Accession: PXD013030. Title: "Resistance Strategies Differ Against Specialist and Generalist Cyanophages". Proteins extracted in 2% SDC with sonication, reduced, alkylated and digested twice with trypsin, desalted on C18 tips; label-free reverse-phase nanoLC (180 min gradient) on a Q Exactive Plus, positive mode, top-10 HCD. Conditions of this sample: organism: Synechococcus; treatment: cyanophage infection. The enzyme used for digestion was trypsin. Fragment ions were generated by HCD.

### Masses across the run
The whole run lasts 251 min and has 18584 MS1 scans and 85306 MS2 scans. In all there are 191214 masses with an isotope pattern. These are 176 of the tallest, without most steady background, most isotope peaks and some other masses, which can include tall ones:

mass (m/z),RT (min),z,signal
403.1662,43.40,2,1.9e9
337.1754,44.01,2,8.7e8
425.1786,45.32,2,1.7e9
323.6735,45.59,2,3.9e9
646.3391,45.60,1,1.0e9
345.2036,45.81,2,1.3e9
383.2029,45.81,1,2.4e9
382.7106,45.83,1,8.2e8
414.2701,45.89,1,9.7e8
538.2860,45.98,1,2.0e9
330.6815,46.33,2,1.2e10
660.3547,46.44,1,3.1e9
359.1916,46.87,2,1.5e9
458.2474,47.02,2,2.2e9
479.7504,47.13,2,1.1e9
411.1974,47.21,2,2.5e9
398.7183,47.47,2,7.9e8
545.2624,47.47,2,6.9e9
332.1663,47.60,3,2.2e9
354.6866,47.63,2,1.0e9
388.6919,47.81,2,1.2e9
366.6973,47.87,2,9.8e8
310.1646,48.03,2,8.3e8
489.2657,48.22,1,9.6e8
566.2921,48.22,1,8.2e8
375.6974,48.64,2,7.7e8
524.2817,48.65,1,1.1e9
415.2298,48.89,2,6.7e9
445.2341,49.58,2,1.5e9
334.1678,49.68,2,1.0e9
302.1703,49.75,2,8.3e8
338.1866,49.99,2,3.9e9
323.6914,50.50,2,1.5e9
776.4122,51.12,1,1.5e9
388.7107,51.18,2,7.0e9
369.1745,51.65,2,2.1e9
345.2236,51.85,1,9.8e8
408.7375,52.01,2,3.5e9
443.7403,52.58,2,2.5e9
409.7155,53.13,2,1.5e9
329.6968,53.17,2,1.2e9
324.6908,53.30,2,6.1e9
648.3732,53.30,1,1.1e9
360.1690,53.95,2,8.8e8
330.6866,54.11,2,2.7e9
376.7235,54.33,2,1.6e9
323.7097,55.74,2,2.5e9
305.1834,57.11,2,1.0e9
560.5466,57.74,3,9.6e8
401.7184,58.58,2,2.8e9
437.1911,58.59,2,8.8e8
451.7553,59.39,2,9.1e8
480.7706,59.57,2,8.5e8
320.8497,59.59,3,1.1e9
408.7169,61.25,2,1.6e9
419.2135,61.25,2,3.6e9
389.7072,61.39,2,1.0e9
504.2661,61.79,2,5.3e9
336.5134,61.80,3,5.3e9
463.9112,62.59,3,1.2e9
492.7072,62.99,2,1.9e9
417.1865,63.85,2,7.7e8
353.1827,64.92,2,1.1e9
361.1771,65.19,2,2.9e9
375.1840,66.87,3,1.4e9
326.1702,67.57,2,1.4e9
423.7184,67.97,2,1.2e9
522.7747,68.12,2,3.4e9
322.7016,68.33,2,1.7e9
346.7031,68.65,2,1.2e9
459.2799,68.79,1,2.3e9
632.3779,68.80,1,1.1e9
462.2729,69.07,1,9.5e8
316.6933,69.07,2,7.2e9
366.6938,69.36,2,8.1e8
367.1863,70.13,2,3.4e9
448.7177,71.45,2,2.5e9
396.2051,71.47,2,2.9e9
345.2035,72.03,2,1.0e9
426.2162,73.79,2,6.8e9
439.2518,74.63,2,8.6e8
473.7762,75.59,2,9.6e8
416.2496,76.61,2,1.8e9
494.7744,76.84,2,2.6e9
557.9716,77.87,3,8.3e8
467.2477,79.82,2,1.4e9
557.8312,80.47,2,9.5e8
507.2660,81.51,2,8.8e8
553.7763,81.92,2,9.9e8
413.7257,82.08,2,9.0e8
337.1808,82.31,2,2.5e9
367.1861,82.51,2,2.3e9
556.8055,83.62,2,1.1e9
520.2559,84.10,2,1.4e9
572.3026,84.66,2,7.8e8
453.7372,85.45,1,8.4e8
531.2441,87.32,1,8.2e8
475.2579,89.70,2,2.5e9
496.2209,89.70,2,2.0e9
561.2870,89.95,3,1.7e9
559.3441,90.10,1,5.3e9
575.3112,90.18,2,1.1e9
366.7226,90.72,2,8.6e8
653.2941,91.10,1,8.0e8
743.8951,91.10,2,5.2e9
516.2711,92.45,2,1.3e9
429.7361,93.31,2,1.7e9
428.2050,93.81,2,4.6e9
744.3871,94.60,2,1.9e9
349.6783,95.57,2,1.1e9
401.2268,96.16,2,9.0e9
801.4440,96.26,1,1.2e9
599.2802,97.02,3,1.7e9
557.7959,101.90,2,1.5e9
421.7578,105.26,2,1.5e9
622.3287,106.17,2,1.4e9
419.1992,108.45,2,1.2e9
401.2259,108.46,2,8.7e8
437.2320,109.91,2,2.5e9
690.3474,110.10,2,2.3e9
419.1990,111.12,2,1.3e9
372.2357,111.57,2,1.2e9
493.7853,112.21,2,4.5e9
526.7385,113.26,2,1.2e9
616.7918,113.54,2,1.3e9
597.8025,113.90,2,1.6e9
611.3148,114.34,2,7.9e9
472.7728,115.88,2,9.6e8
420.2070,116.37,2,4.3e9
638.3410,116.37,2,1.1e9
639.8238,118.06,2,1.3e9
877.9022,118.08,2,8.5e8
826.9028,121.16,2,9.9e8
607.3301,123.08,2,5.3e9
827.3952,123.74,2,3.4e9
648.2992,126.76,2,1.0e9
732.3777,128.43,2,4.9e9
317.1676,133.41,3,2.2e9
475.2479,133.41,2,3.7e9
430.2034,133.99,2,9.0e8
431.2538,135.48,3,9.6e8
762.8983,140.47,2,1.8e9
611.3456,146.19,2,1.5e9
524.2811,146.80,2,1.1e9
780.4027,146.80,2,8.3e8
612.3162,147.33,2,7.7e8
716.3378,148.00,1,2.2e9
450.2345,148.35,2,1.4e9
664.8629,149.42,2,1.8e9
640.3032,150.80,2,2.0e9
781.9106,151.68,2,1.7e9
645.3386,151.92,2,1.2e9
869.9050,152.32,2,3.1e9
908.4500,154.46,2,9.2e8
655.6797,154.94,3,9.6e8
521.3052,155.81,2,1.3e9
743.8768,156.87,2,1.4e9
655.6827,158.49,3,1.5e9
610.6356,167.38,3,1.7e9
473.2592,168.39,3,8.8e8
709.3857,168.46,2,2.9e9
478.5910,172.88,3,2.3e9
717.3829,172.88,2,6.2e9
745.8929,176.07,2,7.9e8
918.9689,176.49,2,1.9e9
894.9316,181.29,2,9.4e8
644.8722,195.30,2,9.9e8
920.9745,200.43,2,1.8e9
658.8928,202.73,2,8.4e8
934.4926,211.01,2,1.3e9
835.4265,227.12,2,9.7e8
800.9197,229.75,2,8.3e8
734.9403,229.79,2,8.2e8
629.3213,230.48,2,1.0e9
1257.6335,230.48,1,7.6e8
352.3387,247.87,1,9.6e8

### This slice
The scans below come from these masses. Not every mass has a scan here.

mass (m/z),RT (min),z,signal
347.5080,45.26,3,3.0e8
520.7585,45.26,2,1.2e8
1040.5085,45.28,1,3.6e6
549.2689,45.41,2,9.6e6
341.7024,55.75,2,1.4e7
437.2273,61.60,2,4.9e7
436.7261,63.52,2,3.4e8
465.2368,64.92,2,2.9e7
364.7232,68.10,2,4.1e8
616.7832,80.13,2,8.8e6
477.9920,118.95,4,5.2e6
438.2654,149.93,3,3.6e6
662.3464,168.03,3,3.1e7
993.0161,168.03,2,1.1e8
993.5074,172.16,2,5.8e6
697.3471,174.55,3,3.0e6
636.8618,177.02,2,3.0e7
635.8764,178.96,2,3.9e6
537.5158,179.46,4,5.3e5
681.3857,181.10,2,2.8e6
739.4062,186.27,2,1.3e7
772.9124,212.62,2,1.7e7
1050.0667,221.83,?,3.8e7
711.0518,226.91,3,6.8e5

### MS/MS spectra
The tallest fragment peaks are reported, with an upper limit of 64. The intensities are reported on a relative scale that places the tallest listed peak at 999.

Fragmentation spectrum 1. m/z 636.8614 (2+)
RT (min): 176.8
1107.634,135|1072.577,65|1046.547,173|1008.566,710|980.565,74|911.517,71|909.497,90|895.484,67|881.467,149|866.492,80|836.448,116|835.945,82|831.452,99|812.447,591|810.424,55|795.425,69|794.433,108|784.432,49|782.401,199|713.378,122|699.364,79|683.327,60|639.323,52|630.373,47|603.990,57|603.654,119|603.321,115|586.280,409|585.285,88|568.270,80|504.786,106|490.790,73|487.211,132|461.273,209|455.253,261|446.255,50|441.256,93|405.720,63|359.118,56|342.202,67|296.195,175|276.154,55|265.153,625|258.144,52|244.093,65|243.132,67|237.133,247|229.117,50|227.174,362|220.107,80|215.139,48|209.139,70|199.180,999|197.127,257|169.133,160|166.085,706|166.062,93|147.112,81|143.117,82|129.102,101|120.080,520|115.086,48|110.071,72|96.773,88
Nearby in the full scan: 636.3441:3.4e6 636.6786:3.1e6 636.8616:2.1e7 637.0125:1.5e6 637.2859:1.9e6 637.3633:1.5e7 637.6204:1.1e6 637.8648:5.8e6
Putative IDs:
1. LIDQDKVPVVF: 0.99
Annotation: immonium F (120.08) | y1 (166.09) | int(VP-CO) (169.13) | int(VP) (197.13) | a2 (199.18) | b2 (227.17) | int(ID) (229.12) | int(DQ) (244.09) | y2 (265.15) | int(VPV) (296.20) | b3 (342.20) | int(DQD) (359.12) | b8 2+ (455.25) | y4 (461.27) | int(DQDK) (487.21) | b9 2+ (504.79) | b5 (585.29) | b6 (713.38) | b7-H2O (794.43) | b7-NH3 (795.43) | b7 (812.45) | b8 (909.50) | b9 (1008.57) | y9 (1046.55) | b10 (1107.63)

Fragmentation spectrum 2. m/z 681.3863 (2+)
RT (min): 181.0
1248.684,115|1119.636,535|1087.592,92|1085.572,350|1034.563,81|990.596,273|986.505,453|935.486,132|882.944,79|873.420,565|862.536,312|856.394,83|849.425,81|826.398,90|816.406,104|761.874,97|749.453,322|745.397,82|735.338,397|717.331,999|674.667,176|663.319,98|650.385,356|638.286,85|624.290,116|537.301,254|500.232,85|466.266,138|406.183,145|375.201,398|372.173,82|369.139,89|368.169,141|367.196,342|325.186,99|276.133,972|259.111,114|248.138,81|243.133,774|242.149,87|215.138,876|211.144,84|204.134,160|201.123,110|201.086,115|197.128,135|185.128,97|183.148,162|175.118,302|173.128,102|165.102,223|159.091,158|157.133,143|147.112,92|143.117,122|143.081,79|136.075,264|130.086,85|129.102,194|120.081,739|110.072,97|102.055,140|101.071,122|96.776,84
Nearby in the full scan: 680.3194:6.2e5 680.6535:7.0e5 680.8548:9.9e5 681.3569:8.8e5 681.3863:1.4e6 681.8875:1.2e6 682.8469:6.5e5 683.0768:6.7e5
Putative IDs:
1. IEEGALVIAVYGK: 0.99
Annotation: immonium E (102.06) | y1-H2O (129.10) | y1-NH3 (130.09) | immonium Y (136.08) | y1 (147.11) | y2 (204.13) | a2 (215.14) | int(GAL) (242.15) | b2 (243.13) | y3 (367.20) | b3 (372.17) | y4 (466.27) | b5 (500.23) | y5 (537.30) | y6 (650.39) | y7 (749.45) | y8 (862.54) | y10 (990.60) | y11 (1119.64) | y12 (1248.68)

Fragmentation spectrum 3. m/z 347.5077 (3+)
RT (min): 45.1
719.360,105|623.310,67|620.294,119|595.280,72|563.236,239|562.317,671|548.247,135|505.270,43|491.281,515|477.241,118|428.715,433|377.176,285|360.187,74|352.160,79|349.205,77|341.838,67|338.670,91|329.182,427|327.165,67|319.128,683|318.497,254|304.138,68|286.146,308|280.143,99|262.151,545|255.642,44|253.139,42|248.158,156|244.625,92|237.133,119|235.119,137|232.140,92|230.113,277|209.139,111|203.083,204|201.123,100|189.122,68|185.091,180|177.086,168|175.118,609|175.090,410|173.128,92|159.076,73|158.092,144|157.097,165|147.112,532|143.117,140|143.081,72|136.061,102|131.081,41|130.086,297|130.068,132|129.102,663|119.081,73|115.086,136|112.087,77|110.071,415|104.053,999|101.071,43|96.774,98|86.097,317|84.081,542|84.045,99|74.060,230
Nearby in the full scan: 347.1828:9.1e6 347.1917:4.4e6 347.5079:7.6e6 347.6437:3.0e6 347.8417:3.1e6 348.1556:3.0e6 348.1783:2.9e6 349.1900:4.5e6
Putative IDs:
1. SPHVDKDSR: 0.99
Annotation: immonium K-NH3 (84.08) | immonium H (110.07) | immonium R-NH3 (112.09) | a2 (157.10) | y1-NH3 (158.09) | y1 (175.12) | b2 (185.09) | y4-NH3 2+ (244.63) | y4 2+ (253.14) | y2 (262.15) | y7 3+ (286.15) | b3-H2O (304.14) | y8 3+ (318.50) | int(HVD) (352.16) | y6 2+ (360.19) | y3 (377.18) | y7 2+ (428.72) | y8 2+ (477.24) | y4 (505.27) | y5 (620.29) | y6 (719.36)

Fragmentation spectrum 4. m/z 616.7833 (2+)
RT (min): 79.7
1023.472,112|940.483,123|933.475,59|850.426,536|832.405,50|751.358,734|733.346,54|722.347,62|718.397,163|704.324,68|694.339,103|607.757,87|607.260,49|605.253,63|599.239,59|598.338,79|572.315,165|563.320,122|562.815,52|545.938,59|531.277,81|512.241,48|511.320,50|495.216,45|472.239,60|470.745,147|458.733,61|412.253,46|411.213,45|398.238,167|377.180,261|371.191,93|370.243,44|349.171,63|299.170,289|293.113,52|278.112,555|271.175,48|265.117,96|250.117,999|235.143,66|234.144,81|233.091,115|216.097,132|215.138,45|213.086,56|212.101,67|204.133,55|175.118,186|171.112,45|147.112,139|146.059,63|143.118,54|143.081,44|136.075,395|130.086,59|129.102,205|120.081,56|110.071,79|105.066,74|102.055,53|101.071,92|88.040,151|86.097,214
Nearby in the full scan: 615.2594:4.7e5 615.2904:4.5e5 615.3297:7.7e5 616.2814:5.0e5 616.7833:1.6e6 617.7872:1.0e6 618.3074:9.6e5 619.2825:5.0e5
Putative IDs: unassigned

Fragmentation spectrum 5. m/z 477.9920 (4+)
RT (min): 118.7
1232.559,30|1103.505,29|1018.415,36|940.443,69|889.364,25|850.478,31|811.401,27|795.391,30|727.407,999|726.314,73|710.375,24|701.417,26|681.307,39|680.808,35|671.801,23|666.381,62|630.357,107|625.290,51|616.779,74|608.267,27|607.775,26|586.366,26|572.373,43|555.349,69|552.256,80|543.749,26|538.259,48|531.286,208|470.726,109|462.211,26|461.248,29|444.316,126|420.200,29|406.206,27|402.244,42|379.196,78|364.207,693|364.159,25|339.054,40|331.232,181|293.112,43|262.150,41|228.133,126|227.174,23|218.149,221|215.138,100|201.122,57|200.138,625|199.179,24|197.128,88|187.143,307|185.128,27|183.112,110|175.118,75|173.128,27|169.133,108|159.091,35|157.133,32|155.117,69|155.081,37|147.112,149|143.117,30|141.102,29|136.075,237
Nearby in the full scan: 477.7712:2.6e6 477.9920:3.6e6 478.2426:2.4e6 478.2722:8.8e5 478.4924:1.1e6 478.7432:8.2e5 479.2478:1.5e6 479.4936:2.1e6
Putative IDs: unknown

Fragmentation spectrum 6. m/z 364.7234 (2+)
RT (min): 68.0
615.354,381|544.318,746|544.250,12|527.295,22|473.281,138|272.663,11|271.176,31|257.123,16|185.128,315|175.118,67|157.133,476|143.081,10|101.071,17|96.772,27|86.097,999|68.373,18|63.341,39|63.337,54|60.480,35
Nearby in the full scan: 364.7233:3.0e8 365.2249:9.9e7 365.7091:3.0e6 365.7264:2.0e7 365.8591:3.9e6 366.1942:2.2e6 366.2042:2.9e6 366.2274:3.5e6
Putative IDs:
1. LAAGQLR: 0.75
Annotation: immonium L/I (86.10) | immonium Q (101.07) | int(AA) (143.08) | a2 (157.13) | y1 (175.12) | b2 (185.13) | int(AGQ) (257.12) | y2-NH3 (271.18) | y5 2+ (272.66) | y4 (473.28) | y5-NH3 (527.30) | y5 (544.32) | y6 (615.35)

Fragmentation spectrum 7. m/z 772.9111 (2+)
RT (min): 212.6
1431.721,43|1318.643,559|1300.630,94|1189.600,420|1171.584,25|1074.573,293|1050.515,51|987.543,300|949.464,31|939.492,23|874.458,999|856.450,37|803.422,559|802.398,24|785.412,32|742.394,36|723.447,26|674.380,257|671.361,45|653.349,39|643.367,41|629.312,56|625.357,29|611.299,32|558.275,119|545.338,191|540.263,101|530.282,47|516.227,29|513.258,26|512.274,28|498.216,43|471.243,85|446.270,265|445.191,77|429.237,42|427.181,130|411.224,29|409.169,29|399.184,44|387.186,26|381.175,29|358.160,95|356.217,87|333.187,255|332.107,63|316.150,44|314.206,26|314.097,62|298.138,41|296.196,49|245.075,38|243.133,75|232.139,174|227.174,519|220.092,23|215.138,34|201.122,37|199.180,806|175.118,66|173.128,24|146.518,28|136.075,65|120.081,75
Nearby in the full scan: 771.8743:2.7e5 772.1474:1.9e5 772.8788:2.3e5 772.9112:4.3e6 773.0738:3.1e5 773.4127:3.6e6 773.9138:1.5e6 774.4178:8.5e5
Putative IDs: unidentified

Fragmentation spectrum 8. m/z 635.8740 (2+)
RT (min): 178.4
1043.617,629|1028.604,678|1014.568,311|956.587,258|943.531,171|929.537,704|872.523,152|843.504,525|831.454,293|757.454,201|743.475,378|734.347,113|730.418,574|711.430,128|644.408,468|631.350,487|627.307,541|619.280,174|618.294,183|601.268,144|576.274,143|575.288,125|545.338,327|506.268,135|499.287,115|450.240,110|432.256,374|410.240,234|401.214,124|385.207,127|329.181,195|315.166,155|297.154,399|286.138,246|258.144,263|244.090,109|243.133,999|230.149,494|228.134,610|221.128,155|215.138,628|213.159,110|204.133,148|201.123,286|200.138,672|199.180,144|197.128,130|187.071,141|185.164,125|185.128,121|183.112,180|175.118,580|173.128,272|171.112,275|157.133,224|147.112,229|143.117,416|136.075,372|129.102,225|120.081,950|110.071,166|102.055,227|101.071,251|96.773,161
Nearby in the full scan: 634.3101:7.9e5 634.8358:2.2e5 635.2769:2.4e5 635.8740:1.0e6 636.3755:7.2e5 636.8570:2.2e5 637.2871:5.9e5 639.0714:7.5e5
Putative IDs:
1. NLSLLVSQIQR: 0.99
Annotation: immonium Q (101.07) | y1 (175.12) | a2 (200.14) | b2 (228.13) | b3-H2O (297.15) | b3 (315.17) | int(SQI) (329.18) | b4-H2O (410.24) | y5 (631.35) | y6 (730.42) | y7 (843.50) | y8 (956.59) | y9 (1043.62)

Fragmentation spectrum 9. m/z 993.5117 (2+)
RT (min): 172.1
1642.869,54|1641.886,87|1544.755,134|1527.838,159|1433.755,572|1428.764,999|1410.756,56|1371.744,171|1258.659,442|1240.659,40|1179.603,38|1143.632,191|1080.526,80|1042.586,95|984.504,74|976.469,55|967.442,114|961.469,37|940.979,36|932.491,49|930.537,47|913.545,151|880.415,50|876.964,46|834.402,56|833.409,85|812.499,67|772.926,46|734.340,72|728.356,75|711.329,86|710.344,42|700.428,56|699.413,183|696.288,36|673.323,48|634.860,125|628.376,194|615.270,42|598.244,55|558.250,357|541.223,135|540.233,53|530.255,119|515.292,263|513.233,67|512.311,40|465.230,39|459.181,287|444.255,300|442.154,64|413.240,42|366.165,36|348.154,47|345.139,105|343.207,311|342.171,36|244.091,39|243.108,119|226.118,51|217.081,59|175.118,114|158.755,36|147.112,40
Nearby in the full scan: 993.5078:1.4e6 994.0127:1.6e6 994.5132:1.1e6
Putative IDs:
1. TN(+0.98)QNVGLDTETLALATPAR: 0.95
Annotation: y1 (175.12) | b2 (217.08) | int(QN) (243.11) | int(N(+0.98)Q) (244.09) | y3 (343.21) | b3 (345.14) | b4-NH3 (442.15) | y4 (444.26) | b4 (459.18) | y5 (515.29) | a5 (530.26) | b5-NH3 (541.22) | b5 (558.25) | b6-NH3 (598.24) | b6 (615.27) | y6 (628.38) | y7 (699.41) | b7-H2O (710.34) | b7-NH3 (711.33) | b7 (728.36) | y8 (812.50) | y17-NH3 2+ (876.96) | y9 (913.55) | precursor-H2O 2+ (984.50) | y10 (1042.59) | y11 (1143.63) | y12-H2O (1240.66) | y12 (1258.66) | y13 (1371.74) | y14-H2O (1410.76) | y14 (1428.76) | y15 (1527.84) | y16 (1641.89)

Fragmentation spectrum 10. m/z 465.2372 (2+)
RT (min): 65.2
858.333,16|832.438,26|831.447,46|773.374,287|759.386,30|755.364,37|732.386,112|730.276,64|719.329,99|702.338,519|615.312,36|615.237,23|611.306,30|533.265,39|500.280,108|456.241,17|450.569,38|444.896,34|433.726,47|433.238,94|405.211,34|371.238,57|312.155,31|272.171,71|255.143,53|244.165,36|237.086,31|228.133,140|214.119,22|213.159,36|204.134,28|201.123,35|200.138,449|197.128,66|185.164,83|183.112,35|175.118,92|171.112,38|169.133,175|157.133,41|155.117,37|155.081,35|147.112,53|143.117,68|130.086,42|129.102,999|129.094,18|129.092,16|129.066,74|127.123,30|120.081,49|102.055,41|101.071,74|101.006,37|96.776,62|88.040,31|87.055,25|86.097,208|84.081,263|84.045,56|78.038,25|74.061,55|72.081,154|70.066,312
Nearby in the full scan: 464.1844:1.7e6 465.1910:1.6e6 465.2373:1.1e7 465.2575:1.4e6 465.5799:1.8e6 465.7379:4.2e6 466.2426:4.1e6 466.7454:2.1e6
Putative IDs:
1. (+57.02)-VASDVEPR: 0.80
Annotation: immonium P (70.07) | immonium V (72.08) | immonium E-H2O (84.05) | immonium D (88.04) | immonium E (102.06) | a1 (129.10) | y1 (175.12) | a2 (200.14) | b2 (228.13) | y2-NH3 (255.14) | y2 (272.17) | y4 (500.28) | y5 (615.31) | y6 (702.34) | y7 (773.37)

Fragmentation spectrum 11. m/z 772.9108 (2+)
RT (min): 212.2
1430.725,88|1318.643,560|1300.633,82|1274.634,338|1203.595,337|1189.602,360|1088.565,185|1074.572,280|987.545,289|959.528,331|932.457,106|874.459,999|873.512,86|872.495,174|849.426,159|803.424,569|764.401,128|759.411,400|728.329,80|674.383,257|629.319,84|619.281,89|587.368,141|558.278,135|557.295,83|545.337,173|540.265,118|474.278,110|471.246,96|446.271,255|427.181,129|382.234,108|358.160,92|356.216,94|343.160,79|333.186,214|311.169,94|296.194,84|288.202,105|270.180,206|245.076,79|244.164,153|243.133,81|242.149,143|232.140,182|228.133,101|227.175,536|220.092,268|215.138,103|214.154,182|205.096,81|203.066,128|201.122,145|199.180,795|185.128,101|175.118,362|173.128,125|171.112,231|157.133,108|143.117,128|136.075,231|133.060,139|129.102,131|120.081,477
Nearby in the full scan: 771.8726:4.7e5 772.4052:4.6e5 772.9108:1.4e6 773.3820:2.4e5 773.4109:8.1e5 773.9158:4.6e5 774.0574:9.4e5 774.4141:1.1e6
Putative IDs: unassigned

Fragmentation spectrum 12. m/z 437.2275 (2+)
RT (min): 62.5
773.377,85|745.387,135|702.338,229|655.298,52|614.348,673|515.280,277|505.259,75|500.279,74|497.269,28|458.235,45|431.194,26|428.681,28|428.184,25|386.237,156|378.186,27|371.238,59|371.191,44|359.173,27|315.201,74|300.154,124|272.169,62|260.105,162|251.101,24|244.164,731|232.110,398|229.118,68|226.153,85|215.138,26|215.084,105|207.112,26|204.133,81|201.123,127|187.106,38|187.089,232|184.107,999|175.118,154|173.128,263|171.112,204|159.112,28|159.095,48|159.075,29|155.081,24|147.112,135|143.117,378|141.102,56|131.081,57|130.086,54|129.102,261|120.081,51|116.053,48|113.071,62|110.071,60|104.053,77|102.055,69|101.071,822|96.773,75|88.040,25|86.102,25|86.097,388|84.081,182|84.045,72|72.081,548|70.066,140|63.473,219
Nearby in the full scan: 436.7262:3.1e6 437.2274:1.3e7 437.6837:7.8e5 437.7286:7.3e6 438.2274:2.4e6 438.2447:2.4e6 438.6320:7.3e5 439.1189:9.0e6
Putative IDs:
1. VASDVEPR picked at isotope +1: 0.65
Annotation: immonium P (70.07) | immonium V (72.08) | immonium E-H2O (84.05) | immonium D (88.04) | immonium E (102.06) | a2 (143.12) | b2 (171.11) | y1 (175.12) | y2 (272.17) | y7-H2O 2+ (378.19) | y4 (500.28) | y6 (702.34) | y7 (773.38)

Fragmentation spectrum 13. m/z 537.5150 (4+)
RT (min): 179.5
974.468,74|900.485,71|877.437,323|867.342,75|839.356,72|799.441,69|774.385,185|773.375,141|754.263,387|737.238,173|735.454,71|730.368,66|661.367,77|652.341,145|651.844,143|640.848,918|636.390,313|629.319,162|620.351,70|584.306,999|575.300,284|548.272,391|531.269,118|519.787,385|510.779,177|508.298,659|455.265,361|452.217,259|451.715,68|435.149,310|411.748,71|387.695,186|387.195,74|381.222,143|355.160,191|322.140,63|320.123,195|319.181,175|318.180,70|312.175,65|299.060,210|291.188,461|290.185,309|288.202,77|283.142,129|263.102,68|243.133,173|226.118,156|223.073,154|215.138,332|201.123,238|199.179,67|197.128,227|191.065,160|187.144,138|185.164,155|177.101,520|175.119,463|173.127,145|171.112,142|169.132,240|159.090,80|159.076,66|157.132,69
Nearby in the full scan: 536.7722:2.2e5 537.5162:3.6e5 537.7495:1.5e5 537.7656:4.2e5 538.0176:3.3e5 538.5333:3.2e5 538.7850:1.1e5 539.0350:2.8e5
Putative IDs:
1. (+57.02)-FDDFDGLLEESSVKPVHR: 0.65
Annotation: int(PV-CO) (169.13) | int(GL) (171.11) | y1 (175.12) | a1 (177.10) | int(PV) (197.13) | int(LE-CO) (215.14) | int(LE) (243.13) | int(DF) (263.10) | y2 (312.18) | b2 (320.12) | y7 2+ (411.75) | b3 (435.15) | y8 2+ (455.27) | y4 (508.30) | y9-H2O 2+ (510.78) | y9 2+ (519.79) | y10-H2O 2+ (575.30) | y10 2+ (584.31) | y5 (636.39) | y11 2+ (640.85) | y6 (735.45) | b6 (754.26) | a7 (839.36) | b7 (867.34)

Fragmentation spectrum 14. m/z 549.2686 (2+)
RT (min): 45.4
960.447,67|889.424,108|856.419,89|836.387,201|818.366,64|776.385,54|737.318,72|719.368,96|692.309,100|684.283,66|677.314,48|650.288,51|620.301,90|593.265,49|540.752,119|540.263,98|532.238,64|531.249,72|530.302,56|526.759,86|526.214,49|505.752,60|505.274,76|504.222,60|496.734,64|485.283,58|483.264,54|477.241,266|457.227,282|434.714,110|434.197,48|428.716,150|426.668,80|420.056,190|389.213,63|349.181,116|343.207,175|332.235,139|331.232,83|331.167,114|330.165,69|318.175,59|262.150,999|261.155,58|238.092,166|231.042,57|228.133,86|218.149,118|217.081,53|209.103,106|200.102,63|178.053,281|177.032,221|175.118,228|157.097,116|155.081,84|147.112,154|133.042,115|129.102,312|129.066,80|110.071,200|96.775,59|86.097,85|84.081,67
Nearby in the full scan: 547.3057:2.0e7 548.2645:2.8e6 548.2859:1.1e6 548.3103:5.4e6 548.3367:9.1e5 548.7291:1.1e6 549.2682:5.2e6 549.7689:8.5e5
Relative to scan 3, this peptide measures about 57.02 Da heavier. Shared peaks include that scan's y1, y2, y4, y5, y6, y7 2+ and y8 2+.
Putative IDs:
1. (+57.02)-SPHVDKDSR: 0.70
Annotation: immonium K-NH3 (84.08) | immonium H (110.07) | y1 (175.12) | y2 (262.15) | y7 2+ (428.72) | y8 2+ (477.24) | y4 (505.27) | precursor-H2O 2+ (540.26) | precursor-NH3 2+ (540.75) | b5 (593.27) | y5 (620.30) | y6 (719.37) | b7 (836.39) | y7 (856.42)

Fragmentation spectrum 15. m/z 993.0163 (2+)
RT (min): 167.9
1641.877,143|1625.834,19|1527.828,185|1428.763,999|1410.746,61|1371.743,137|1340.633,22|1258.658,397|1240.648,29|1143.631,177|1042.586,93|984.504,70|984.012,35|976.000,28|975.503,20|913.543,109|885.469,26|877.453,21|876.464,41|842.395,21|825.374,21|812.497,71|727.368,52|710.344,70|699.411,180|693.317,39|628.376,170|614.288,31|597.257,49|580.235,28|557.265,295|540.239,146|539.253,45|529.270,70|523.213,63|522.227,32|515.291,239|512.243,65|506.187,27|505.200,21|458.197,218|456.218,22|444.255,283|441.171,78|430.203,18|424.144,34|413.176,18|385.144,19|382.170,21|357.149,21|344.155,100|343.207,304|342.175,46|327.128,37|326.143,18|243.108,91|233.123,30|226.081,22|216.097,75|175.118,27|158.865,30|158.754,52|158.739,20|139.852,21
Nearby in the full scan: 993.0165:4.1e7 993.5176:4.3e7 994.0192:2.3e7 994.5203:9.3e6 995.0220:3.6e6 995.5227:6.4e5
Against scan 9, this peptide measures about 0.99 Da lighter. Shared peaks include scan 9's y9, y10, y11, y12, y13, y14, y15 and y16. Moved by the same mass: scan 9's b2 to 216.10, b3 to 344.16, b4 to 458.20, b5 to 557.27, b6 to 614.29.
Putative IDs:
1. TNQNVGLDTETLALATPAR: 0.95
Annotation: y1 (175.12) | b2 (216.10) | int(NQ) (243.11) | b3-H2O (326.14) | b3-NH3 (327.13) | int(QNV) (342.18) | y3 (343.21) | b3 (344.16) | int(NQN) (357.15) | a4 (430.20) | b4-NH3 (441.17) | y4 (444.26) | int(NQNV) (456.22) | b4 (458.20) | y5 (515.29) | a5 (529.27) | b5-H2O (539.25) | b5-NH3 (540.24) | b5 (557.27) | b6-NH3 (597.26) | b6 (614.29) | y6 (628.38) | y7 (699.41) | b7-NH3 (710.34) | b7 (727.37) | y8 (812.50) | b8-NH3 (825.37) | b8 (842.40) | y17-H2O 2+ (876.46) | y17 2+ (885.47) | y9 (913.54) | precursor-H2O 2+ (984.01) | precursor-NH3 2+ (984.50) | y10 (1042.59) | y11 (1143.63) | y12-H2O (1240.65) | y12 (1258.66) | b13-NH3 (1340.63) | y13 (1371.74) | y14-H2O (1410.75) | y14 (1428.76) | y15 (1527.83) | y16 (1641.88)

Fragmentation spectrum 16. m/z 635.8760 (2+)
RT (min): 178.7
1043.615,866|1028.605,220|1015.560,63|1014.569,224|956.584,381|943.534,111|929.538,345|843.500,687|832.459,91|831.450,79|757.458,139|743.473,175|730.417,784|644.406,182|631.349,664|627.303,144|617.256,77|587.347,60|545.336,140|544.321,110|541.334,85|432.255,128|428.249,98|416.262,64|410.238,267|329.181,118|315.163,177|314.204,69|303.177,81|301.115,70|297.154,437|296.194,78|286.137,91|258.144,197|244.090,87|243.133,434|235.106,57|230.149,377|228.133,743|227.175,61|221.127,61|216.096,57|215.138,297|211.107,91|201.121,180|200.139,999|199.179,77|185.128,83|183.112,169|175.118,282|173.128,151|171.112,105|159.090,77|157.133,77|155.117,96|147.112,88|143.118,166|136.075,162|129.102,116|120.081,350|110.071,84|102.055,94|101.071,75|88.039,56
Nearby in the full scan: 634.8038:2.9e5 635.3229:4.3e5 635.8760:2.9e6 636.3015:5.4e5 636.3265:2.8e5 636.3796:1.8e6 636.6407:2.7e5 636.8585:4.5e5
Same precursor as scan 8 and at about the same time. The peaks in common include that scan's b2, b3, y1, y5, y6, y7, y8 and y9.
Putative IDs:
1. NLSLLVSQIQR: 0.99
Annotation: immonium Q (101.07) | int(LS-CO) (173.13) | y1 (175.12) | int(LS-H2O) (183.11) | int(LL-CO) (199.18) | a2 (200.14) | int(LS) (201.12) | b2-NH3 (211.11) | int(SQ) (216.10) | int(LL) (227.18) | b2 (228.13) | int(LSL-H2O) (296.19) | b3-H2O (297.15) | y2 (303.18) | int(LSL) (314.20) | b3 (315.16) | int(SQI) (329.18) | b4-H2O (410.24) | y3 (416.26) | b4 (428.25) | b5 (541.33) | y4 (544.32) | y5 (631.35) | y6 (730.42) | y7 (843.50) | y8 (956.58) | y9 (1043.62)

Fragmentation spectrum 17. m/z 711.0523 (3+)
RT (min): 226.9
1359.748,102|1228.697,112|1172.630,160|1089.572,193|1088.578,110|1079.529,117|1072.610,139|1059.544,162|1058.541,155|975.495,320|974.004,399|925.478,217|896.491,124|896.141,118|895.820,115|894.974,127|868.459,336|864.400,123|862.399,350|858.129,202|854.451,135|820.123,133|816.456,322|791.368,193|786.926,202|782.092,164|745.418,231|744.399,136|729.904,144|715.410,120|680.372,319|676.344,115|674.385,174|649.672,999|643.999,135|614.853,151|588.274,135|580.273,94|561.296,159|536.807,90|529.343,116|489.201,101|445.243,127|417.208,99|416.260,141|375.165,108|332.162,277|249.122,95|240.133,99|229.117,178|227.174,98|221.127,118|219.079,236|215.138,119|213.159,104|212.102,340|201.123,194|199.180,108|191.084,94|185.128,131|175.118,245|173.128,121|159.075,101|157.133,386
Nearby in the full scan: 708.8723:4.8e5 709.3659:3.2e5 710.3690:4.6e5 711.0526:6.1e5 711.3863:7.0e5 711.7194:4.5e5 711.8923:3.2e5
Putative IDs:
1. AIPNYNVMGVAK(+57.02)AALEASVR: 0.40
Annotation: a2 (157.13) | y1 (175.12) | b2 (185.13) | int(PNY) (375.17) | y10 2+ (536.81) | y5 (561.30) | int(PNYNV) (588.27) | y12 2+ (614.85) | y18 3+ (649.67) | y6 (674.39) | y13 2+ (680.37) | y14 2+ (729.90) | y7 (745.42) | y15 2+ (786.93) | y8 (816.46) | y16 2+ (868.46) | y17 2+ (925.48) | y18 2+ (974.00) | y10 (1072.61) | y12 (1228.70) | y13 (1359.75)

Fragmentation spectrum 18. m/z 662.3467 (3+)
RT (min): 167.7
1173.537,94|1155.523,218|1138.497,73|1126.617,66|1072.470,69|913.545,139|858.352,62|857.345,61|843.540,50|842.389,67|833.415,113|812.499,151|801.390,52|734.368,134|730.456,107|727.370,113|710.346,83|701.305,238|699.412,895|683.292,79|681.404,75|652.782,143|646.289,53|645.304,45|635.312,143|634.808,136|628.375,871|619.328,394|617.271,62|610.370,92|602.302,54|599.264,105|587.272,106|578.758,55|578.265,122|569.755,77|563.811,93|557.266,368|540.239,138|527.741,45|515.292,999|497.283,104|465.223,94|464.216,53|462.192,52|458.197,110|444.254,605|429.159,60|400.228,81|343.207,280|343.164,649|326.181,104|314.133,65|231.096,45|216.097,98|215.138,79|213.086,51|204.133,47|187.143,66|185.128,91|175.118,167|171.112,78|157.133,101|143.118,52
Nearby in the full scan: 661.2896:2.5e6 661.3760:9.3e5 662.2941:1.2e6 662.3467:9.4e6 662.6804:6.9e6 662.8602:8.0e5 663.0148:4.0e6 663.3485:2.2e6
Same neutral mass as scan 15, at another charge and at about the same time. The peaks in common include scan 15's y1, y3, y4, y5, y6, y7, y8 and y9.
Putative IDs:
1. TNQNVGLDTETLALATPAR: 0.99
Annotation: int(GL-CO) (143.12) | int(LA-CO) (157.13) | int(GL) (171.11) | y1 (175.12) | int(LA) (185.13) | int(TL-CO) (187.14) | int(TE-H2O) (213.09) | int(TL) (215.14) | b2 (216.10) | int(TE) (231.10) | y3-NH3 (326.18) | y3 (343.21) | y4 (444.25) | b4 (458.20) | y5-H2O (497.28) | y5 (515.29) | b5-NH3 (540.24) | b5 (557.27) | y11-NH3 2+ (563.81) | y6-H2O (610.37) | y6 (628.38) | y7-H2O (681.40) | y7 (699.41) | b7-NH3 (710.35) | b7 (727.37) | y8 (812.50) | b8 (842.39) | y9 (913.55) | b11-H2O (1155.52) | b11 (1173.54)

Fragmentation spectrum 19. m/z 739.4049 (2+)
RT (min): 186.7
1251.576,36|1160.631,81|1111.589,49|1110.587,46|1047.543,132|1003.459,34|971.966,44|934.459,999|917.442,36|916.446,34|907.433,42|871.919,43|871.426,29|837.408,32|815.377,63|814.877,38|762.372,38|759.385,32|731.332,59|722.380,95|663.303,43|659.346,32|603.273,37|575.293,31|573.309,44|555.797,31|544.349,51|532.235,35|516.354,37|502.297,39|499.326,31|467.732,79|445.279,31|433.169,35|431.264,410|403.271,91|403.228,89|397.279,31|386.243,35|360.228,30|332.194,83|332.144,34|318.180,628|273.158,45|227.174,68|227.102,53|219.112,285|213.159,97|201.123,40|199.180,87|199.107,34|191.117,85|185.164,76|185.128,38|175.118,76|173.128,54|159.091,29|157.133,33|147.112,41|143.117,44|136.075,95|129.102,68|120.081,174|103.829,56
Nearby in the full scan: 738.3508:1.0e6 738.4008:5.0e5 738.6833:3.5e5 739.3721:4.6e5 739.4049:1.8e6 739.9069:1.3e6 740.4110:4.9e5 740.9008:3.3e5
Putative IDs:
1. AFVLIPDGYVAQGK: 0.99
Annotation: immonium F (120.08) | y1-H2O (129.10) | immonium Y (136.08) | y1 (147.11) | int(VL-CO) (185.16) | a2 (191.12) | int(LI-CO) (199.18) | int(VL) (213.16) | b2 (219.11) | int(LI) (227.17) | b3 (318.18) | y3 (332.19) | int(FVL) (360.23) | y4 (403.23) | a4 (403.27) | b4 (431.26) | int(PDGY) (433.17) | y9 2+ (467.73) | y5 (502.30) | a5 (516.35) | int(PDGYV) (532.24) | b5 (544.35) | int(PDGYVA) (603.27) | y7 (722.38) | y8 (837.41) | y9-H2O (916.45) | y9-NH3 (917.44) | y9 (934.46) | y10 (1047.54) | y11 (1160.63)

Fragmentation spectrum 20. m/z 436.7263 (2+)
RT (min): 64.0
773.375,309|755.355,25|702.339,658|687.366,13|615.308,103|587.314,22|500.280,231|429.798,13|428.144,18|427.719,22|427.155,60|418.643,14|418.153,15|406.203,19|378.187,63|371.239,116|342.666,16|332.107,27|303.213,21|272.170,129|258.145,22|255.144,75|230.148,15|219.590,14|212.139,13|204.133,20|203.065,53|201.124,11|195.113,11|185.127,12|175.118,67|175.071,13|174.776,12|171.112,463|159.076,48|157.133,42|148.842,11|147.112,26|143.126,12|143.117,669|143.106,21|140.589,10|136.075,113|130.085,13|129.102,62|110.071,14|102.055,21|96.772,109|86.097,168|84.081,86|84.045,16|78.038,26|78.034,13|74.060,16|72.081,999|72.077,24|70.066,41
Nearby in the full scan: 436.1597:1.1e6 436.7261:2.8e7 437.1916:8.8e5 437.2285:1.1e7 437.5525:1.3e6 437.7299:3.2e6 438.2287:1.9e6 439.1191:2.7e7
Putative IDs:
1. VASDVEPR: 0.98
Annotation: immonium P (70.07) | immonium V (72.08) | immonium E-H2O (84.05) | immonium E (102.06) | a2 (143.12) | int(AS) (159.08) | b2 (171.11) | int(SD-CO) (175.07) | y1 (175.12) | int(SD) (203.07) | a3 (230.15) | y2-NH3 (255.14) | b3 (258.15) | y2 (272.17) | y6-H2O 2+ (342.67) | y7-H2O 2+ (378.19) | precursor-H2O 2+ (427.72) | y4 (500.28) | y5 (615.31) | y6 (702.34) | y7 (773.38)

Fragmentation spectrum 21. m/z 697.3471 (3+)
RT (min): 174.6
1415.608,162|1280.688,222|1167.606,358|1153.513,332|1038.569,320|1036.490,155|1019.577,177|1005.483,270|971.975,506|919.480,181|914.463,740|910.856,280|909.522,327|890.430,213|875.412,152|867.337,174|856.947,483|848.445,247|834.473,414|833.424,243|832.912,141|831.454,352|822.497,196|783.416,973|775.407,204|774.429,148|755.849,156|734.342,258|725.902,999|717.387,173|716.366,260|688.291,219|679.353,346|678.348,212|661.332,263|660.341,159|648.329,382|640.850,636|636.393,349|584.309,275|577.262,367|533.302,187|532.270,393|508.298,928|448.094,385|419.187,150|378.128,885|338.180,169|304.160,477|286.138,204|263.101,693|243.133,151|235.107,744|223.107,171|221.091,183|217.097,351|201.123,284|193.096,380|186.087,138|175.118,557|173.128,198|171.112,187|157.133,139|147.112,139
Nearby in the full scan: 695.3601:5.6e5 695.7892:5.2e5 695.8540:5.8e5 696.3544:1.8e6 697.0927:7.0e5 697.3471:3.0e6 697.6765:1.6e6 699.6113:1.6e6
Putative IDs:
1. FDDFDGLLEESSVKPVHR: 0.90
Annotation: int(GL) (171.11) | y1 (175.12) | a2 (235.11) | int(LE) (243.13) | b2 (263.10) | int(DGL) (286.14) | b3 (378.13) | y4 (508.30) | y10 2+ (584.31) | y5 (636.39) | y11 2+ (640.85) | y13-NH3 2+ (717.39) | y13 2+ (725.90) | y14 2+ (783.42) | y7 (822.50) | y15 2+ (856.95) | y8 (909.52) | y16 2+ (914.46) | y17 2+ (971.98) | y9 (1038.57) | y10 (1167.61) | y11 (1280.69)

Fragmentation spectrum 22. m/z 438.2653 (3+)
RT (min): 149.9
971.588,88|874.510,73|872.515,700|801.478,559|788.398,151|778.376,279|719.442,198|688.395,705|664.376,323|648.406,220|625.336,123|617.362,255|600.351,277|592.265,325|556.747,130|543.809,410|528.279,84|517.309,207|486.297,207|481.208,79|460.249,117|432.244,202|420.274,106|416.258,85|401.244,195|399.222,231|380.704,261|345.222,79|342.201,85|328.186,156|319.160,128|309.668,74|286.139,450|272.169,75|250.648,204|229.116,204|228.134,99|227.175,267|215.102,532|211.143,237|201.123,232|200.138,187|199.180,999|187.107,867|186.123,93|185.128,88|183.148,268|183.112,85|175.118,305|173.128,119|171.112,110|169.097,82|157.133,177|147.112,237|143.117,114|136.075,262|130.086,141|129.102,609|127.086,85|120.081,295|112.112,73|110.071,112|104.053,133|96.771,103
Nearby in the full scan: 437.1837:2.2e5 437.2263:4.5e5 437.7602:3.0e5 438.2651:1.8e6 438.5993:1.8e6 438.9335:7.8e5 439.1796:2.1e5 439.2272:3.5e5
Putative IDs:
1. ILDVALAK(+57.02)IGDK: 0.90
Annotation: y1-H2O (129.10) | y1-NH3 (130.09) | y1 (147.11) | a2 (199.18) | b2 (227.18) | int(DVA) (286.14) | y3 (319.16) | int(LDV) (328.19) | b3 (342.20) | int(LDVA) (399.22) | y7 2+ (401.24) | y4 (432.24) | y9 2+ (486.30) | y10 2+ (543.81) | y11 2+ (600.35) | y5 (617.36) | y6 (688.40) | y7 (801.48) | y8 (872.52) | y9 (971.59)

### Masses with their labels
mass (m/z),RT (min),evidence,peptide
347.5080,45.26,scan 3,SPHVDKDSR
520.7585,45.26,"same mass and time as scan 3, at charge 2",SPHVDKDSR
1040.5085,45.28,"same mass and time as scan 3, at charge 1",SPHVDKDSR
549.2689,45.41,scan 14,(+57.02)-SPHVDKDSR (uncertain)
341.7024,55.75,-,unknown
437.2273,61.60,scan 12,VASDVEPR picked at isotope +1 (uncertain)
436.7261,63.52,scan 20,VASDVEPR
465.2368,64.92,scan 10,(+57.02)-VASDVEPR (uncertain)
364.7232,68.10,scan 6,LAAGQLR (uncertain)
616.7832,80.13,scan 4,unknown
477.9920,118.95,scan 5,unknown
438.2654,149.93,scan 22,ILDVALAK(+57.02)IGDK
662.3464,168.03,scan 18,TNQNVGLDTETLALATPAR
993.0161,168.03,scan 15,TNQNVGLDTETLALATPAR
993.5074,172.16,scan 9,TN(+0.98)QNVGLDTETLALATPAR
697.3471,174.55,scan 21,FDDFDGLLEESSVKPVHR
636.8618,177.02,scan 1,LIDQDKVPVVF
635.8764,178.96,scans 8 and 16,NLSLLVSQIQR
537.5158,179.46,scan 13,(+57.02)-FDDFDGLLEESSVKPVHR (uncertain)
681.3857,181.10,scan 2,IEEGALVIAVYGK
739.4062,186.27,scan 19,AFVLIPDGYVAQGK
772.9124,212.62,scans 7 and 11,unknown
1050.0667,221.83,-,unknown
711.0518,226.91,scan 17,AIPNYNVMGVAK(+57.02)AALEASVR (only a guess)